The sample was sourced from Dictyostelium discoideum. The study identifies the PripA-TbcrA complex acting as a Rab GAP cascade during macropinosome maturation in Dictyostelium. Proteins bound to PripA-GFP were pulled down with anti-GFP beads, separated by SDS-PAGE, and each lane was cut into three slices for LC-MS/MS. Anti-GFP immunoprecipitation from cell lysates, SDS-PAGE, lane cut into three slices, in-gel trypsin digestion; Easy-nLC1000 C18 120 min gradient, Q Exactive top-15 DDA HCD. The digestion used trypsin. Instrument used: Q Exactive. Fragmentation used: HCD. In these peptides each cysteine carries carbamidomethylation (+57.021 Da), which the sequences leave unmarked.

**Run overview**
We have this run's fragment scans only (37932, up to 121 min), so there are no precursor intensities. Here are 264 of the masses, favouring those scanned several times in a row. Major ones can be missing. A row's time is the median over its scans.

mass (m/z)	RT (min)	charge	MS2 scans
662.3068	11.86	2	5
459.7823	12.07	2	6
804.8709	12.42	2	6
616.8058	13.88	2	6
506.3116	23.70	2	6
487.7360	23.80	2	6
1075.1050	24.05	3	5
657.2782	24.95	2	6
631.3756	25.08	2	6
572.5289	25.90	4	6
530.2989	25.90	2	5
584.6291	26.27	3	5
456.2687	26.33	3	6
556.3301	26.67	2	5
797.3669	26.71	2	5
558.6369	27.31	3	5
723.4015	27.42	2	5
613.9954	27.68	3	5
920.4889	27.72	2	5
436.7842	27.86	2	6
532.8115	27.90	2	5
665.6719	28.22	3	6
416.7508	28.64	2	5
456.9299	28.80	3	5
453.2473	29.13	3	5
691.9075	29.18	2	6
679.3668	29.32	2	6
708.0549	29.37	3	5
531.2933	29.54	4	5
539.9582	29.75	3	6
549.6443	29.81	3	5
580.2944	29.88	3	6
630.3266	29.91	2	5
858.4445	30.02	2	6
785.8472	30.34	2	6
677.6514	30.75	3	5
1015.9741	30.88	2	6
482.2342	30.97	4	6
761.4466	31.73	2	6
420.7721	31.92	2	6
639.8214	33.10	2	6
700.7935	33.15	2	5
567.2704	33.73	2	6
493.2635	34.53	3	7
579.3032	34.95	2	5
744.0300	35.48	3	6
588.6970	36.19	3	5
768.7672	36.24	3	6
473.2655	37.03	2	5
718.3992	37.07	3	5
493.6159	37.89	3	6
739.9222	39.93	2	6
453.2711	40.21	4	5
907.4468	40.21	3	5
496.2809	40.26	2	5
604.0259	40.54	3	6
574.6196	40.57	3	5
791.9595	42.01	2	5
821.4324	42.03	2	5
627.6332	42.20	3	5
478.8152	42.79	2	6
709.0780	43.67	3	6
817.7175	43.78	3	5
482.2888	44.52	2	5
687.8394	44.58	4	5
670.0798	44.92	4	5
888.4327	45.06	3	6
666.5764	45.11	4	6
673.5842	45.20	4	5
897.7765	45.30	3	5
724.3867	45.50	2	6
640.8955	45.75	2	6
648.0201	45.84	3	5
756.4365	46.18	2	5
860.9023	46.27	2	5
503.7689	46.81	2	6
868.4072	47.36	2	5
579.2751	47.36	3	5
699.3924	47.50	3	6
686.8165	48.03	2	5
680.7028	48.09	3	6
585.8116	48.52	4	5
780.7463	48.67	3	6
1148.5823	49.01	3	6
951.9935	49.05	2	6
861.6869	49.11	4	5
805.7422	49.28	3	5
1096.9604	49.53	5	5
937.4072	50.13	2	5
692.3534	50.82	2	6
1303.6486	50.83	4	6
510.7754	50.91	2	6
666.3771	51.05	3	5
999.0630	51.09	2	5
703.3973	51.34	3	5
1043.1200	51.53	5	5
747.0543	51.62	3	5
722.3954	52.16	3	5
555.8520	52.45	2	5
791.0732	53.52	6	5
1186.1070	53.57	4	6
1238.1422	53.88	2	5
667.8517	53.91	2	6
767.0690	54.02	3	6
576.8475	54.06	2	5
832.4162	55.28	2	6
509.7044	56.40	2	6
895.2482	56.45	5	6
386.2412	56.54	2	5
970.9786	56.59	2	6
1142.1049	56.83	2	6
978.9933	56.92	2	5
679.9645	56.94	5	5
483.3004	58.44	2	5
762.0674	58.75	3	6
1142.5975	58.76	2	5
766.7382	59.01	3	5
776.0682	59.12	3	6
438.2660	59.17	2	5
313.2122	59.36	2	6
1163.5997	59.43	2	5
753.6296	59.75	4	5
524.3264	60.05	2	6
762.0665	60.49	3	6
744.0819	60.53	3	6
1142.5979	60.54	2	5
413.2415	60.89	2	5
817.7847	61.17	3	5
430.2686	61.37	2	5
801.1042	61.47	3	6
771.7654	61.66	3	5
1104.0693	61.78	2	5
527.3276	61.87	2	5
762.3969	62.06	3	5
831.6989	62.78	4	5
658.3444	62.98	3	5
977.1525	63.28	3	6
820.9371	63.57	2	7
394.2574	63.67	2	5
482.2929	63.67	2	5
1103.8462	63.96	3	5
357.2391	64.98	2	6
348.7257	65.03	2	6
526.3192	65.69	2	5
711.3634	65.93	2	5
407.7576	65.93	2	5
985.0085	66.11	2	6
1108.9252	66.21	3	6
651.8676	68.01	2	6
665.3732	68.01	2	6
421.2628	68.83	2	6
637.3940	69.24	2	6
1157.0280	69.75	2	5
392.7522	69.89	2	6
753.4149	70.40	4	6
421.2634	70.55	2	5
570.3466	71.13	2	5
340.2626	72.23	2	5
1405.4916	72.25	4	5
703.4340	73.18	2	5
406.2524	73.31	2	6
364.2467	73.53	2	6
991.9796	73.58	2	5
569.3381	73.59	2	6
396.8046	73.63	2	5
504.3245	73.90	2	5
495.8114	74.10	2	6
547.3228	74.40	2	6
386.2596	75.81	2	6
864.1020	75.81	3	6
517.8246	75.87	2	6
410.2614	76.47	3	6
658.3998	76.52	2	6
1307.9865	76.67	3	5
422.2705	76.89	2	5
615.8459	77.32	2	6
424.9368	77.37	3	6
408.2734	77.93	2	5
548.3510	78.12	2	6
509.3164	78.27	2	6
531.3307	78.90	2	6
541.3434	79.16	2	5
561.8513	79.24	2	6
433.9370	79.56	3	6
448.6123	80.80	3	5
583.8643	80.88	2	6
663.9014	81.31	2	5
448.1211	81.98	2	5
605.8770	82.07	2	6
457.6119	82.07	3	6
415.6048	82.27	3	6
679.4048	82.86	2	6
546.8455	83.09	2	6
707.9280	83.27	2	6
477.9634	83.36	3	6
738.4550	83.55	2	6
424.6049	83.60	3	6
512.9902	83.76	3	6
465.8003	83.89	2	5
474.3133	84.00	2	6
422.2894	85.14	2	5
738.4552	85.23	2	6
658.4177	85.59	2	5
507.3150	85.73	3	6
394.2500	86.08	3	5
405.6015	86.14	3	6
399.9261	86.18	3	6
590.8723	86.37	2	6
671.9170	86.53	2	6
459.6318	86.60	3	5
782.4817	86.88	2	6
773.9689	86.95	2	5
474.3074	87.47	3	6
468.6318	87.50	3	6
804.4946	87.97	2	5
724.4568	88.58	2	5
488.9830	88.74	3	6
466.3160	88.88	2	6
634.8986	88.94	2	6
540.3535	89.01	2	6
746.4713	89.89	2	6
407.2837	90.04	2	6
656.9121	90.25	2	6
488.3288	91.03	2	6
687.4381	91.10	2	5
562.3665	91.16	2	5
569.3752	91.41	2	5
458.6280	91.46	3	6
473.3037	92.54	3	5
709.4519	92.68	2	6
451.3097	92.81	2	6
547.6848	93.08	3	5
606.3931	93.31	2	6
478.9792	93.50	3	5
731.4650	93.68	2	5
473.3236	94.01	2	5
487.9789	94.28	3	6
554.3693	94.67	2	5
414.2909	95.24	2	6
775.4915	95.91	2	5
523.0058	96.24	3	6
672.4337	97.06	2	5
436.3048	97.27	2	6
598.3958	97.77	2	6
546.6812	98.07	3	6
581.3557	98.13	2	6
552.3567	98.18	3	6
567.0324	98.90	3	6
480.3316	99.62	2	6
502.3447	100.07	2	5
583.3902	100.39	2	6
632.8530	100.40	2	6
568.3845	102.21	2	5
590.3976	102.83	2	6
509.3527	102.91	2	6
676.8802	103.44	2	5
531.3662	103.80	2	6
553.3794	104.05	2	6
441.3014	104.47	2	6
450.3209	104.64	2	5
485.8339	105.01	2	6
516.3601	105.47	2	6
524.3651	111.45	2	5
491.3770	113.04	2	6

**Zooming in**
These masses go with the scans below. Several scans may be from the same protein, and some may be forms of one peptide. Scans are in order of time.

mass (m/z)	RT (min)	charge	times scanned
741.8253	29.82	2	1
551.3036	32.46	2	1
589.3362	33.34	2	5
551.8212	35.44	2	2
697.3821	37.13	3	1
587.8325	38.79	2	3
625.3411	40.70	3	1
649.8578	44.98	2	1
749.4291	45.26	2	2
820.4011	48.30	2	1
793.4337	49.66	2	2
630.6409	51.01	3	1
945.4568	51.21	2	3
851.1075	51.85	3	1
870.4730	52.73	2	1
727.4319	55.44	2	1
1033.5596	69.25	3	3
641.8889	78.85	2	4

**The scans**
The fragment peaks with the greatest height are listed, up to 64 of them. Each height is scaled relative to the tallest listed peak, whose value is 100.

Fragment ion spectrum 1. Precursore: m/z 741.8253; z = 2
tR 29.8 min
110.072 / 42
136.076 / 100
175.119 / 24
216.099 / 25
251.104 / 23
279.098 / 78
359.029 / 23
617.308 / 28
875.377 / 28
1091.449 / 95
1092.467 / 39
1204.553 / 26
Annotation:
617.308 → y5
875.377 → y7
1091.449 → y9
1204.553 → y10
279.098 → b2
251.104 → a2
110.072 → immonium H
136.076 → immonium Y
Rank 1: YDISEEEGFHEK (prob. 90%)
Protein: Thioredoxin domain-containing protein (DDB_G0284939, Q54NX3)

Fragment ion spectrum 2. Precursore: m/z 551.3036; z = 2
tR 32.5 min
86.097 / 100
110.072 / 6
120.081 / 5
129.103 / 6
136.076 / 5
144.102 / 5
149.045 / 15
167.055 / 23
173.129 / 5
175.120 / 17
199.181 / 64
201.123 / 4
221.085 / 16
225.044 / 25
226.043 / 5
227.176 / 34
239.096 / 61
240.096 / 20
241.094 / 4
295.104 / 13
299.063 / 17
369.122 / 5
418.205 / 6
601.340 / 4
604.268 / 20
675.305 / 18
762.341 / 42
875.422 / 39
Annotation:
175.120 → y1
418.205 → y4
604.268 → y6
675.305 → y7
762.341 → y8
875.422 → y9
227.176 → b2
199.181 → a2
173.129 → internal LS-CO
201.123 → internal LS
86.097 → immonium L/I
Rank 1: LLLSAGEAGDR (prob. 99%)
Protein: Proteasome subunit beta type-2 (psmB2, Q55DY7)

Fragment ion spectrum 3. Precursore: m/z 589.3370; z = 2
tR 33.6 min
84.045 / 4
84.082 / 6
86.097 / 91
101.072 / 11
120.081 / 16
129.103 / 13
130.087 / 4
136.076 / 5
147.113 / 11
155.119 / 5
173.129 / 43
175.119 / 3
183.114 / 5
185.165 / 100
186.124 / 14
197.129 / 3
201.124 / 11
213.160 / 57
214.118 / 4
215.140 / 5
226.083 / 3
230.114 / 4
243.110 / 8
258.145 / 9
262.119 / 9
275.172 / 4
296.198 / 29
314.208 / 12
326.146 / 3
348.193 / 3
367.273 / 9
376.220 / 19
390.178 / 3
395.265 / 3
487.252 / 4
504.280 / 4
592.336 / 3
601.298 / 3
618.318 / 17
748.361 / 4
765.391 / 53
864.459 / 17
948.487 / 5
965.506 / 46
Annotation:
147.113 → y1
275.172 → y2
376.220 → y3
504.280 → y4
618.318 → y5
765.391 → y6
864.459 → y7
965.506 → y8
213.160 → b2
314.208 → b3
129.103 → y1-H2O
130.087 → y1-NH3
258.145 → y2-NH3
487.252 → y4-NH3
601.298 → y5-NH3
748.361 → y6-NH3
948.487 → y8-NH3
296.198 → b3-H2O
395.265 → b4-H2O
185.165 → a2
173.129 → internal TV-CO
183.114 → internal TV-H2O
197.129 → internal LT-H2O
201.124 → internal TV
215.140 → internal LT
230.114 → internal QT
243.110 → internal NQ
262.119 → internal FN
348.193 → internal TVF
390.178 → internal FNQ
84.045 → immonium Q-NH3
84.082 → immonium K-NH3
86.097 → immonium L/I
101.072 → immonium Q
120.081 → immonium F
Rank 1: VLTVFNQTQK (prob. 99%)
Protein: Large ribosomal subunit protein uL29 (rpl35, Q54J23)

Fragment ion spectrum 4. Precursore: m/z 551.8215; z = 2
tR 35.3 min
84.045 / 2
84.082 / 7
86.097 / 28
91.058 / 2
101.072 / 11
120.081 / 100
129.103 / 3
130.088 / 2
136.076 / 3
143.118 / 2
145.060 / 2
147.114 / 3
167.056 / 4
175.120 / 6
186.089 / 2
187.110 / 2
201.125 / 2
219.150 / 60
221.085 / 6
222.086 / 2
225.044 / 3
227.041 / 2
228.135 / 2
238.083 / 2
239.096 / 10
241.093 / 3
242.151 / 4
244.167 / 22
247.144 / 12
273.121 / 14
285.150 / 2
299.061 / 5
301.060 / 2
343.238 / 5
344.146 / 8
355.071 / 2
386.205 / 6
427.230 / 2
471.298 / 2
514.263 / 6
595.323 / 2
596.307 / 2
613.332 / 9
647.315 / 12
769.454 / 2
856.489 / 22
Annotation:
147.114 → y1
244.167 → y2
343.238 → y3
471.298 → y4
769.454 → y7
856.489 → y8
247.144 → b2
129.103 → y1-H2O
130.088 → y1-NH3
219.150 → a2
145.060 → internal SG
186.089 → internal GQ
187.110 → internal VS
228.135 → internal QV
242.151 → internal QI
273.121 → internal SGQ
386.205 → internal SGQI
427.230 → internal GQIQ
84.045 → immonium Q-NH3
84.082 → immonium K-NH3
86.097 → immonium L/I
101.072 → immonium Q
120.081 → immonium F
Rank 1: FVSGQIQVPK (prob. 99%)
Protein: HIT domain-containing protein (DDB_G0289439, Q54HJ0)

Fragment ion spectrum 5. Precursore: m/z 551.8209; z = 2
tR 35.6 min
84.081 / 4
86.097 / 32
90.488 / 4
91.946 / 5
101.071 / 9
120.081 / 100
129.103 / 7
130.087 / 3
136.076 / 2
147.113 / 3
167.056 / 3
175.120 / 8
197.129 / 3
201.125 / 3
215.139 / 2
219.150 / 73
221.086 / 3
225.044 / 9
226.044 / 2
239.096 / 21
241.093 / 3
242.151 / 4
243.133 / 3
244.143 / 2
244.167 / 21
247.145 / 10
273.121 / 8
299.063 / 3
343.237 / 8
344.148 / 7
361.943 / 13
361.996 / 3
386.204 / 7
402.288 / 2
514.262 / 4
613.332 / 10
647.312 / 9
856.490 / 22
The same precursor as scan 4 and at about the same time. Shared peaks include that scan's b2, y1, y2, y3 and y8.
Annotation:
147.113 → y1
244.167 → y2
343.237 → y3
856.490 → y8
247.145 → b2
129.103 → y1-H2O
130.087 → y1-NH3
219.150 → a2
197.129 → internal VP
242.151 → internal QI
273.121 → internal SGQ
386.204 → internal SGQI
84.081 → immonium K-NH3
86.097 → immonium L/I
101.071 → immonium Q
120.081 → immonium F
Rank 1: FVSGQIQVPK (prob. 90%)
Protein: HIT domain-containing protein (DDB_G0289439, Q54HJ0)

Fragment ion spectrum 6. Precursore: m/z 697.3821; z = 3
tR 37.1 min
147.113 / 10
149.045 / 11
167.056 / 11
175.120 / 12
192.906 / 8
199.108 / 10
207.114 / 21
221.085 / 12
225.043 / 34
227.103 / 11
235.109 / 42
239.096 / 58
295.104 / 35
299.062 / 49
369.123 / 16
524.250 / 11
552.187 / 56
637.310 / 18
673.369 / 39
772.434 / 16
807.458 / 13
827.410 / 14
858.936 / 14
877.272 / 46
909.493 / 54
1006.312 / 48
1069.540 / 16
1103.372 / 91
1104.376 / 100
Annotation:
147.113 → y1
673.369 → y6
772.434 → y7
909.493 → y8
807.458 → y14^2
235.109 → b2
827.410 → b7
207.114 → a2
Rank 1: YAIEHNVQIIHVNANQVK (prob. 90%)
Protein: Uncharacterized mitochondrial protein 21 (DidioMp21, Q23885)

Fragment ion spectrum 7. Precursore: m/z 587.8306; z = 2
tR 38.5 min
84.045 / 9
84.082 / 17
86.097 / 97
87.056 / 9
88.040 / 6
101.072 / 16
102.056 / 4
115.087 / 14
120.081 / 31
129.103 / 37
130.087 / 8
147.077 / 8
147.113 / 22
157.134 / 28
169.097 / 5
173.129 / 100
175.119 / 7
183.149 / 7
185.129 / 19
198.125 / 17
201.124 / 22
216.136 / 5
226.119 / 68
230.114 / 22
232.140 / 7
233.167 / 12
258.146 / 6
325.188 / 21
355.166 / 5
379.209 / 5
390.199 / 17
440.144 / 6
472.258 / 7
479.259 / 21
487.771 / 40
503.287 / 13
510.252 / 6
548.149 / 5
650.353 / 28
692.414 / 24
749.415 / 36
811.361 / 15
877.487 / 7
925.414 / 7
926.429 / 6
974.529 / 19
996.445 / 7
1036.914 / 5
Annotation:
147.113 → y1
390.199 → y3
503.287 → y4
650.353 → y5
749.415 → y6
877.487 → y7
974.529 → y8
487.771 → y8^2
201.124 → b2
129.103 → y1-H2O
130.087 → y1-NH3
258.146 → y2-H2O
479.259 → y8-NH3^2
173.129 → a2
198.125 → internal PQ-CO
226.119 → internal PQ
325.188 → internal VPQ
472.258 → internal PQVF
84.045 → immonium E-H2O
84.082 → immonium K-NH3
86.097 → immonium L/I
87.056 → immonium N
101.072 → immonium Q
102.056 → immonium E
120.081 → immonium F
Rank 1: TVPQVFINEK (prob. 99%)
Protein: Glutaredoxin (grxA, Q54GP8)

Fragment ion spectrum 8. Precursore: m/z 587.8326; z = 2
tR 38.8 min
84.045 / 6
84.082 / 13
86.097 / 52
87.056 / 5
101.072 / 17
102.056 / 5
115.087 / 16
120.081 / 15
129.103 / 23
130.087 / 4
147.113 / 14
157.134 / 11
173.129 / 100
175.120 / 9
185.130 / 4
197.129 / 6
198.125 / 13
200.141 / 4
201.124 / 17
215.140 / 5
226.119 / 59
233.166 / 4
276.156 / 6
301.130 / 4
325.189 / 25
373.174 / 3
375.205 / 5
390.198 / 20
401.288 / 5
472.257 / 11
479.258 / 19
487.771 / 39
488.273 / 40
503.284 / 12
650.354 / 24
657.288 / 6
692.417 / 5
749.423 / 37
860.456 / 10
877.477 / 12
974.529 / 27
Same precursor as scan 7 and at about the same time. Recurring here: scan 7's y1, y3, y4, y5, y6, y7, y8 and y8^2.
Annotation:
147.113 → y1
276.156 → y2
390.198 → y3
503.284 → y4
650.354 → y5
749.423 → y6
877.477 → y7
974.529 → y8
487.771 → y8^2
201.124 → b2
129.103 → y1-H2O
130.087 → y1-NH3
373.174 → y3-NH3
860.456 → y7-NH3
479.258 → y8-NH3^2
173.129 → a2
197.129 → internal VP
198.125 → internal PQ-CO
226.119 → internal PQ
325.189 → internal VPQ
375.205 → internal QVF
472.257 → internal PQVF
84.045 → immonium E-H2O
84.082 → immonium K-NH3
86.097 → immonium L/I
87.056 → immonium N
101.072 → immonium Q
102.056 → immonium E
120.081 → immonium F
488.273 → y8^2 13C
Rank 1: TVPQVFINEK (prob. 99%)
Protein: Glutaredoxin (grxA, Q54GP8)

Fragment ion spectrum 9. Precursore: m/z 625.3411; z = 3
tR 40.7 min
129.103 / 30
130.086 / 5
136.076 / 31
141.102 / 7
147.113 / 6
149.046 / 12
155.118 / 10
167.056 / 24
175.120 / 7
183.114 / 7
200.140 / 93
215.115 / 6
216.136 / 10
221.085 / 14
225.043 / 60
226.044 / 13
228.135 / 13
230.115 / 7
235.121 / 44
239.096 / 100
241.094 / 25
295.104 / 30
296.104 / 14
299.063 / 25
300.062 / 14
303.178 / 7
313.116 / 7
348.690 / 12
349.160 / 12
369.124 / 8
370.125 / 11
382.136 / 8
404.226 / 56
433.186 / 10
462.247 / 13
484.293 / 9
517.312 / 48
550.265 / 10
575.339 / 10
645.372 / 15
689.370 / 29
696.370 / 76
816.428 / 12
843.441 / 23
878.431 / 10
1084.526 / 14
Annotation:
147.113 → y1
484.293 → y4
696.370 → y6
348.690 → y6^2
843.441 → y7
228.135 → b2
462.247 → b4
689.370 → b6
129.103 → y1-H2O
130.086 → y1-NH3
200.140 → a2
349.160 → internal PHN
550.265 → internal PDHTV
Rank 1: NIPHNILTQFPDHTVK (prob. 90%)
Protein: Large ribosomal subunit protein uL30m (DDB_G0290147, Q54GH8)
Likely co-fragmented peptide: SKAEAESLYQSKYEELQITAGR (4+), giving y1 175.120, b2 216.136, y3 303.178, y4 404.226, y5 517.312, y6 645.372

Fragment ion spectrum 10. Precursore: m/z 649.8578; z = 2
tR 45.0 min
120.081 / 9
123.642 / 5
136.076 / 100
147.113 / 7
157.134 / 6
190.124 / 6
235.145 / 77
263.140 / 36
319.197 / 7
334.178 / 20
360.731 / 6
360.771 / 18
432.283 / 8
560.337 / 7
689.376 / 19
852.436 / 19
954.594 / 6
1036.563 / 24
Annotation:
147.113 → y1
319.197 → y3
432.283 → y4
560.337 → y5
689.376 → y6
852.436 → y7
1036.563 → y9
263.140 → b2
334.178 → b3
235.145 → a2
136.076 → immonium Y
Rank 1: YVALYEQLATK (prob. 99%)
Protein: Acyl-CoA-binding protein (acbA, Q5FXM5)

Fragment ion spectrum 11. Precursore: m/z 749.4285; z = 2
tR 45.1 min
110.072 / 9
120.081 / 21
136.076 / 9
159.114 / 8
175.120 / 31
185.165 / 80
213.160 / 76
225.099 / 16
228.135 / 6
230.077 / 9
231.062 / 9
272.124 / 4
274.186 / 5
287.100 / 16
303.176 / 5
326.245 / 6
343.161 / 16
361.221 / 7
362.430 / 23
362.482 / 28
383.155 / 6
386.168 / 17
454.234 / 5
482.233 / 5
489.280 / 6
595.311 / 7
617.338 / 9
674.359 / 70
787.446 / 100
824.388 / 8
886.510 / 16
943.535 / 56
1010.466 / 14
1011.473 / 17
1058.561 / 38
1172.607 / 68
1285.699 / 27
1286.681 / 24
Annotation:
175.120 → y1
274.186 → y2
361.221 → y3
489.280 → y4
617.338 → y5
674.359 → y6
787.446 → y7
886.510 → y8
943.535 → y9
1058.561 → y10
1172.607 → y11
1285.699 → y12
213.160 → b2
326.245 → b3
595.311 → b6-NH3
185.165 → a2
228.135 → internal IN
230.077 → internal ND
272.124 → internal DGV
287.100 → internal NDG
343.161 → internal IND
386.168 → internal NDGV
Rank 1: LVINDGVLGQQSVR (prob. 99%)
Protein: HIT domain-containing protein (DDB_G0289439, Q54HJ0)

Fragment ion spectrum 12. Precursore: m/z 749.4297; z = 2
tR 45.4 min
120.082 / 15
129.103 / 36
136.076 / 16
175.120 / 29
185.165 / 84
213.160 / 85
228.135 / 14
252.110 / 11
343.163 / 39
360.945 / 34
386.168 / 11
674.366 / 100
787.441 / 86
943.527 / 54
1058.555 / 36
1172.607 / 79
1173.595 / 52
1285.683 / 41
Same precursor as scan 11 and at about the same time. Shared peaks include that scan's b2, y1, y6, y7, y9, y10, y11 and y12.
Annotation:
175.120 → y1
674.366 → y6
787.441 → y7
943.527 → y9
1058.555 → y10
1172.607 → y11
1285.683 → y12
213.160 → b2
185.165 → a2
228.135 → internal IN
343.163 → internal IND
386.168 → internal NDGV
Rank 1: LVINDGVLGQQSVR (prob. 99%)
Protein: HIT domain-containing protein (DDB_G0289439, Q54HJ0)

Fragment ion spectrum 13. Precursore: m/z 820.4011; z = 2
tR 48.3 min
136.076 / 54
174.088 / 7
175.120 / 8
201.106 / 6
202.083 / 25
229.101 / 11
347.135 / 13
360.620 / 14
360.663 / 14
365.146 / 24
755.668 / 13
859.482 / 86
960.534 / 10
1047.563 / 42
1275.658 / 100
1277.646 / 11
Annotation:
175.120 → y1
859.482 → y8
960.534 → y9
1047.563 → y10
1275.658 → y12
202.083 → b2
365.146 → b3
347.135 → b3-H2O
174.088 → a2
201.106 → internal PM-CO
229.101 → internal PM
136.076 → immonium Y
Rank 1: NSYPMSTPAAANFIR (prob. 90%)
Protein: Proteasome subunit beta type-2 (psmB2, Q55DY7)

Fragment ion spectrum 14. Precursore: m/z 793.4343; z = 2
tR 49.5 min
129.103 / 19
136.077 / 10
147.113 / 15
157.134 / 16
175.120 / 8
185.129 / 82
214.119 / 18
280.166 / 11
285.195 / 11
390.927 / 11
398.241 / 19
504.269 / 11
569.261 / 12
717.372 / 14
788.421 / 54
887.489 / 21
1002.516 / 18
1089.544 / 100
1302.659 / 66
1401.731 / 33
Annotation:
147.113 → y1
504.269 → y4
717.372 → y6
788.421 → y7
887.489 → y8
1002.516 → y9
1089.544 → y10
1302.659 → y13
1401.731 → y14
185.129 → b2
398.241 → b5
129.103 → y1-H2O
157.134 → a2
214.119 → internal NV
Rank 1: LAVGGVSDVANVDLEK (prob. 99%)
Protein: HIT domain-containing protein (DDB_G0289439, Q54HJ0)

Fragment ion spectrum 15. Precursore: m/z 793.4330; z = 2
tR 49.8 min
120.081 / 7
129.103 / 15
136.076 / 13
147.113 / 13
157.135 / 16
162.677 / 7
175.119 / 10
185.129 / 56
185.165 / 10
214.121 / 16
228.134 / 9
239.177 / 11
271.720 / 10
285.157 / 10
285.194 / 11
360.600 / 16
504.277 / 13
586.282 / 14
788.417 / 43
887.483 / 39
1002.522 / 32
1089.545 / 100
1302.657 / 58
Same precursor as scan 14 and at about the same time. Recurring here: that scan's b2, y1, y7, y8, y9, y10 and y13.
Annotation:
147.113 → y1
788.417 → y7
887.483 → y8
1002.522 → y9
1089.545 → y10
1302.657 → y13
185.129 → b2
129.103 → y1-H2O
157.135 → a2
214.121 → internal NV
228.134 → internal AVG
285.157 → internal VAN
Rank 1: LAVGGVSDVANVDLEK (prob. 90%)
Protein: HIT domain-containing protein (DDB_G0289439, Q54HJ0)

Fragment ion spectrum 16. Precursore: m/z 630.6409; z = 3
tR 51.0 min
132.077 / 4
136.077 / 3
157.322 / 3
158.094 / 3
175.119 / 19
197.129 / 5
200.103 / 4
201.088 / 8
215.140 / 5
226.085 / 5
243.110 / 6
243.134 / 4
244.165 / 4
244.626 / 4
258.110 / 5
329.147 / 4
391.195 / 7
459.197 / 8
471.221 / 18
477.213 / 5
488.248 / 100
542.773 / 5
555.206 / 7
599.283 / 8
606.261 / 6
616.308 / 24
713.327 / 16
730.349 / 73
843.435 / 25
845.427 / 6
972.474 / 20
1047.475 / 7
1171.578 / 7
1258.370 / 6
Annotation:
175.119 → y1
391.195 → y3
488.248 → y4
244.626 → y4^2
616.308 → y5
730.349 → y6
843.435 → y7
972.474 → y8
1171.578 → y10
477.213 → b6
606.261 → b7
1047.475 → b11
158.094 → y1-NH3
471.221 → y4-NH3
599.283 → y5-NH3
713.327 → y6-NH3
459.197 → b6-H2O
200.103 → internal AQ
201.088 → internal AE
215.140 → internal EL-CO
243.110 → internal NQ
243.134 → internal EL
258.110 → internal QE
329.147 → internal AQE
Rank 1: GSGGFAELAQEINQPSER (prob. 99%)
Protein: Coactosin (coaA, P34121)

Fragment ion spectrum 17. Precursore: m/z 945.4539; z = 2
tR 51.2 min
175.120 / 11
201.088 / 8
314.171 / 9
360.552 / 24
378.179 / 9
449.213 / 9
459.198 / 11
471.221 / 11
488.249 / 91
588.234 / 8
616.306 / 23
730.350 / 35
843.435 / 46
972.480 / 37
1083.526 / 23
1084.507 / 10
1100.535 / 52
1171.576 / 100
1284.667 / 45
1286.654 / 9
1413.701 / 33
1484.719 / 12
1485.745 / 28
The same neutral mass as scan 16, at another charge and at about the same time. Recurring here: that scan's y1, y4, y5, y6, y7, y8 and y10.
Annotation:
175.120 → y1
488.249 → y4
616.306 → y5
730.350 → y6
843.435 → y7
972.480 → y8
1100.535 → y9
1171.576 → y10
1284.667 → y11
1413.701 → y12
471.221 → y4-NH3
459.198 → b6-H2O
201.088 → internal AE
314.171 → internal AEL
Rank 1: GSGGFAELAQEINQPSER (prob. 90%)
Protein: Coactosin (coaA, P34121)

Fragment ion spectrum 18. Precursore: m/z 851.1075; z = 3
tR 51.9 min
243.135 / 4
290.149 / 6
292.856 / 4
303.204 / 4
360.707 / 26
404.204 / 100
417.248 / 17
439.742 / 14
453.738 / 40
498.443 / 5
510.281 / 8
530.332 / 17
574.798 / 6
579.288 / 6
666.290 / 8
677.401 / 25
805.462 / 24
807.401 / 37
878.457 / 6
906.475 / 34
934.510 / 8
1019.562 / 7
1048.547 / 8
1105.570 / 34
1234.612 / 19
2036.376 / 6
Annotation: nothing assigned
Rank 1: no confident match

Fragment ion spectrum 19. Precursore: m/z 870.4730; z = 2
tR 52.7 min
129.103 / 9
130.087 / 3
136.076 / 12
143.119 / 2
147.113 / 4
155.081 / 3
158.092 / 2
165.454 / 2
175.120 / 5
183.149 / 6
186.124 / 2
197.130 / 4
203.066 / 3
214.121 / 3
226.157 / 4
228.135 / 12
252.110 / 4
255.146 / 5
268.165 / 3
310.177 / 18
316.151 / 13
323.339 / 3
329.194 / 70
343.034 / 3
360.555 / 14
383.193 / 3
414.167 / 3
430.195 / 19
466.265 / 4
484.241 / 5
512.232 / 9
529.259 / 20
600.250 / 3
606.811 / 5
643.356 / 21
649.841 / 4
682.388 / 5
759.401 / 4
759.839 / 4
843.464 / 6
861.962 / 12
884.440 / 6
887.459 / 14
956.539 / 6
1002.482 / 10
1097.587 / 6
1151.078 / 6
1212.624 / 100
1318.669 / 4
Annotation:
147.113 → y1
310.177 → y2
843.464 → y7
226.157 → b2
1097.587 → b10
129.103 → y1-H2O
130.087 → y1-NH3
484.241 → b9-NH3^2
861.962 → precursor-NH3^2
136.076 → immonium Y
Rank 1: KPSNDELLSLYGLYK (prob. 90%)
Protein: Acyl-CoA-binding protein (acbA, Q5FXM5)

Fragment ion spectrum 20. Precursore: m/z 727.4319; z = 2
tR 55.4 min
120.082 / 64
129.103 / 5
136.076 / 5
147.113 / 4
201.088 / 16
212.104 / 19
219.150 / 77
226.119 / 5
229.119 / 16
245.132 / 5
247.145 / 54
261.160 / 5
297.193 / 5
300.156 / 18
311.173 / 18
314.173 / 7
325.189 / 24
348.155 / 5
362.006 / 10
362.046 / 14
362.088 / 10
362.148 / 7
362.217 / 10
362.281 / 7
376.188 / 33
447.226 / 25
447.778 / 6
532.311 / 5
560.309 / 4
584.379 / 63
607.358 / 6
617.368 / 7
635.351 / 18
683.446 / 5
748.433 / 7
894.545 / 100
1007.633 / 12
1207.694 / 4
Annotation:
147.113 → y1
584.379 → y6
683.446 → y7
894.545 → y9
447.778 → y9^2
1007.633 → y10
247.145 → b2
376.188 → b3
447.226 → b4
560.309 → b5
129.103 → y1-H2O
219.150 → a2
532.311 → a5
201.088 → internal EA
212.104 → internal PN
226.119 → internal PAG
229.119 → internal VE
300.156 → internal VEA
311.173 → internal PNV
314.173 → internal EAL
325.189 → internal LPN
120.082 → immonium F
Rank 1: FVEALPNVPAGVIK (prob. 99%)
Protein: Large ribosomal subunit protein uL30m (DDB_G0290147, Q54GH8)

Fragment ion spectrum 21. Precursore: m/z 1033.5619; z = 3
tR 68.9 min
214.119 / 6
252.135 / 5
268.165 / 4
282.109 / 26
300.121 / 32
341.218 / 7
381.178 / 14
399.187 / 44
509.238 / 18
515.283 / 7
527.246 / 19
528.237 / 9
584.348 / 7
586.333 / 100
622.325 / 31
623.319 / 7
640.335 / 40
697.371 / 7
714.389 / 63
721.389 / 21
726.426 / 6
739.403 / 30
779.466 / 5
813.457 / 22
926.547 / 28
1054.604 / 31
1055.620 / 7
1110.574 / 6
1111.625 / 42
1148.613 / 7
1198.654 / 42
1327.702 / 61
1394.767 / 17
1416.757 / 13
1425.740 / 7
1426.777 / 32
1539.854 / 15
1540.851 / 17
Annotation: nothing assigned
Rank 1: none found

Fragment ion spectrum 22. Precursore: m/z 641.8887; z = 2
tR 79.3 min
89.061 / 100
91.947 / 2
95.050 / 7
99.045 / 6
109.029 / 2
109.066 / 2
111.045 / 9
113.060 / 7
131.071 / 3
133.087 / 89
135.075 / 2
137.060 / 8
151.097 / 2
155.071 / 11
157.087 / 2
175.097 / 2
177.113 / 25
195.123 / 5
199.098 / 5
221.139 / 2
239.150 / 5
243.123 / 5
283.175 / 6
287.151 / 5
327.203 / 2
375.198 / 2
Annotation: nothing assigned
Rank 1: unidentified

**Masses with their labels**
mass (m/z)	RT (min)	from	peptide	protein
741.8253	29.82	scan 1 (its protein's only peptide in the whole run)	YDISEEEGFHEK	Thioredoxin domain-containing protein (Q54NX3) (rests on one peptide)
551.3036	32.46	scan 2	LLLSAGEAGDR	psmB2
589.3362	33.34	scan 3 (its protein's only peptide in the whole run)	VLTVFNQTQK	rpl35 (rests on one peptide)
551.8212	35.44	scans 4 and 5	FVSGQIQVPK	HIT domain-containing protein (Q54HJ0)
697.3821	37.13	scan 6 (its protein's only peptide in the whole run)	YAIEHNVQIIHVNANQVK	DidioMp21 (rests on one peptide)
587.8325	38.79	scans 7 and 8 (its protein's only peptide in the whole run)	TVPQVFINEK	grxA (rests on one peptide)
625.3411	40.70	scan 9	NIPHNILTQFPDHTVK	Large ribosomal subunit protein uL30m (Q54GH8)
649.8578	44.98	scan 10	YVALYEQLATK	acbA
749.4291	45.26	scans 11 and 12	LVINDGVLGQQSVR	HIT domain-containing protein (Q54HJ0)
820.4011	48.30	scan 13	NSYPMSTPAAANFIR	psmB2
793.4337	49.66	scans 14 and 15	LAVGGVSDVANVDLEK	HIT domain-containing protein (Q54HJ0)
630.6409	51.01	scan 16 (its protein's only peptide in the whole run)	GSGGFAELAQEINQPSER	coaA (rests on one peptide)
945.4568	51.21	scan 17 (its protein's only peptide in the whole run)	GSGGFAELAQEINQPSER	coaA (rests on one peptide)
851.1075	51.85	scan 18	no label	-
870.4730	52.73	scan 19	KPSNDELLSLYGLYK	acbA
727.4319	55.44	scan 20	FVEALPNVPAGVIK	Large ribosomal subunit protein uL30m (Q54GH8)
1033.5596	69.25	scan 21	no label	-
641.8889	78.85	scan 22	no label	-

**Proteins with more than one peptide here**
- Scans 2 and 13: 2 peptides of Proteasome subunit beta type-2 (psmB2, Q55DY7). These scans cover residues 43-53 and 71-85 of its 198 residues.
- Scans 4, 5, 11, 12, 14 and 15: 3 peptides of HIT domain-containing protein (DDB_G0289439, Q54HJ0). These scans cover residues 27-36, 63-78 and 104-117 of its 134 residues.
- Scans 9 and 20: 2 peptides of Large ribosomal subunit protein uL30m (DDB_G0290147, Q54GH8). These scans cover residues 21-36 and 42-55 of its 114 residues.
- Scans 10 and 19: 2 peptides of Acyl-CoA-binding protein (acbA, Q5FXM5). These scans cover residues 17-31 and 72-82 of its 84 residues.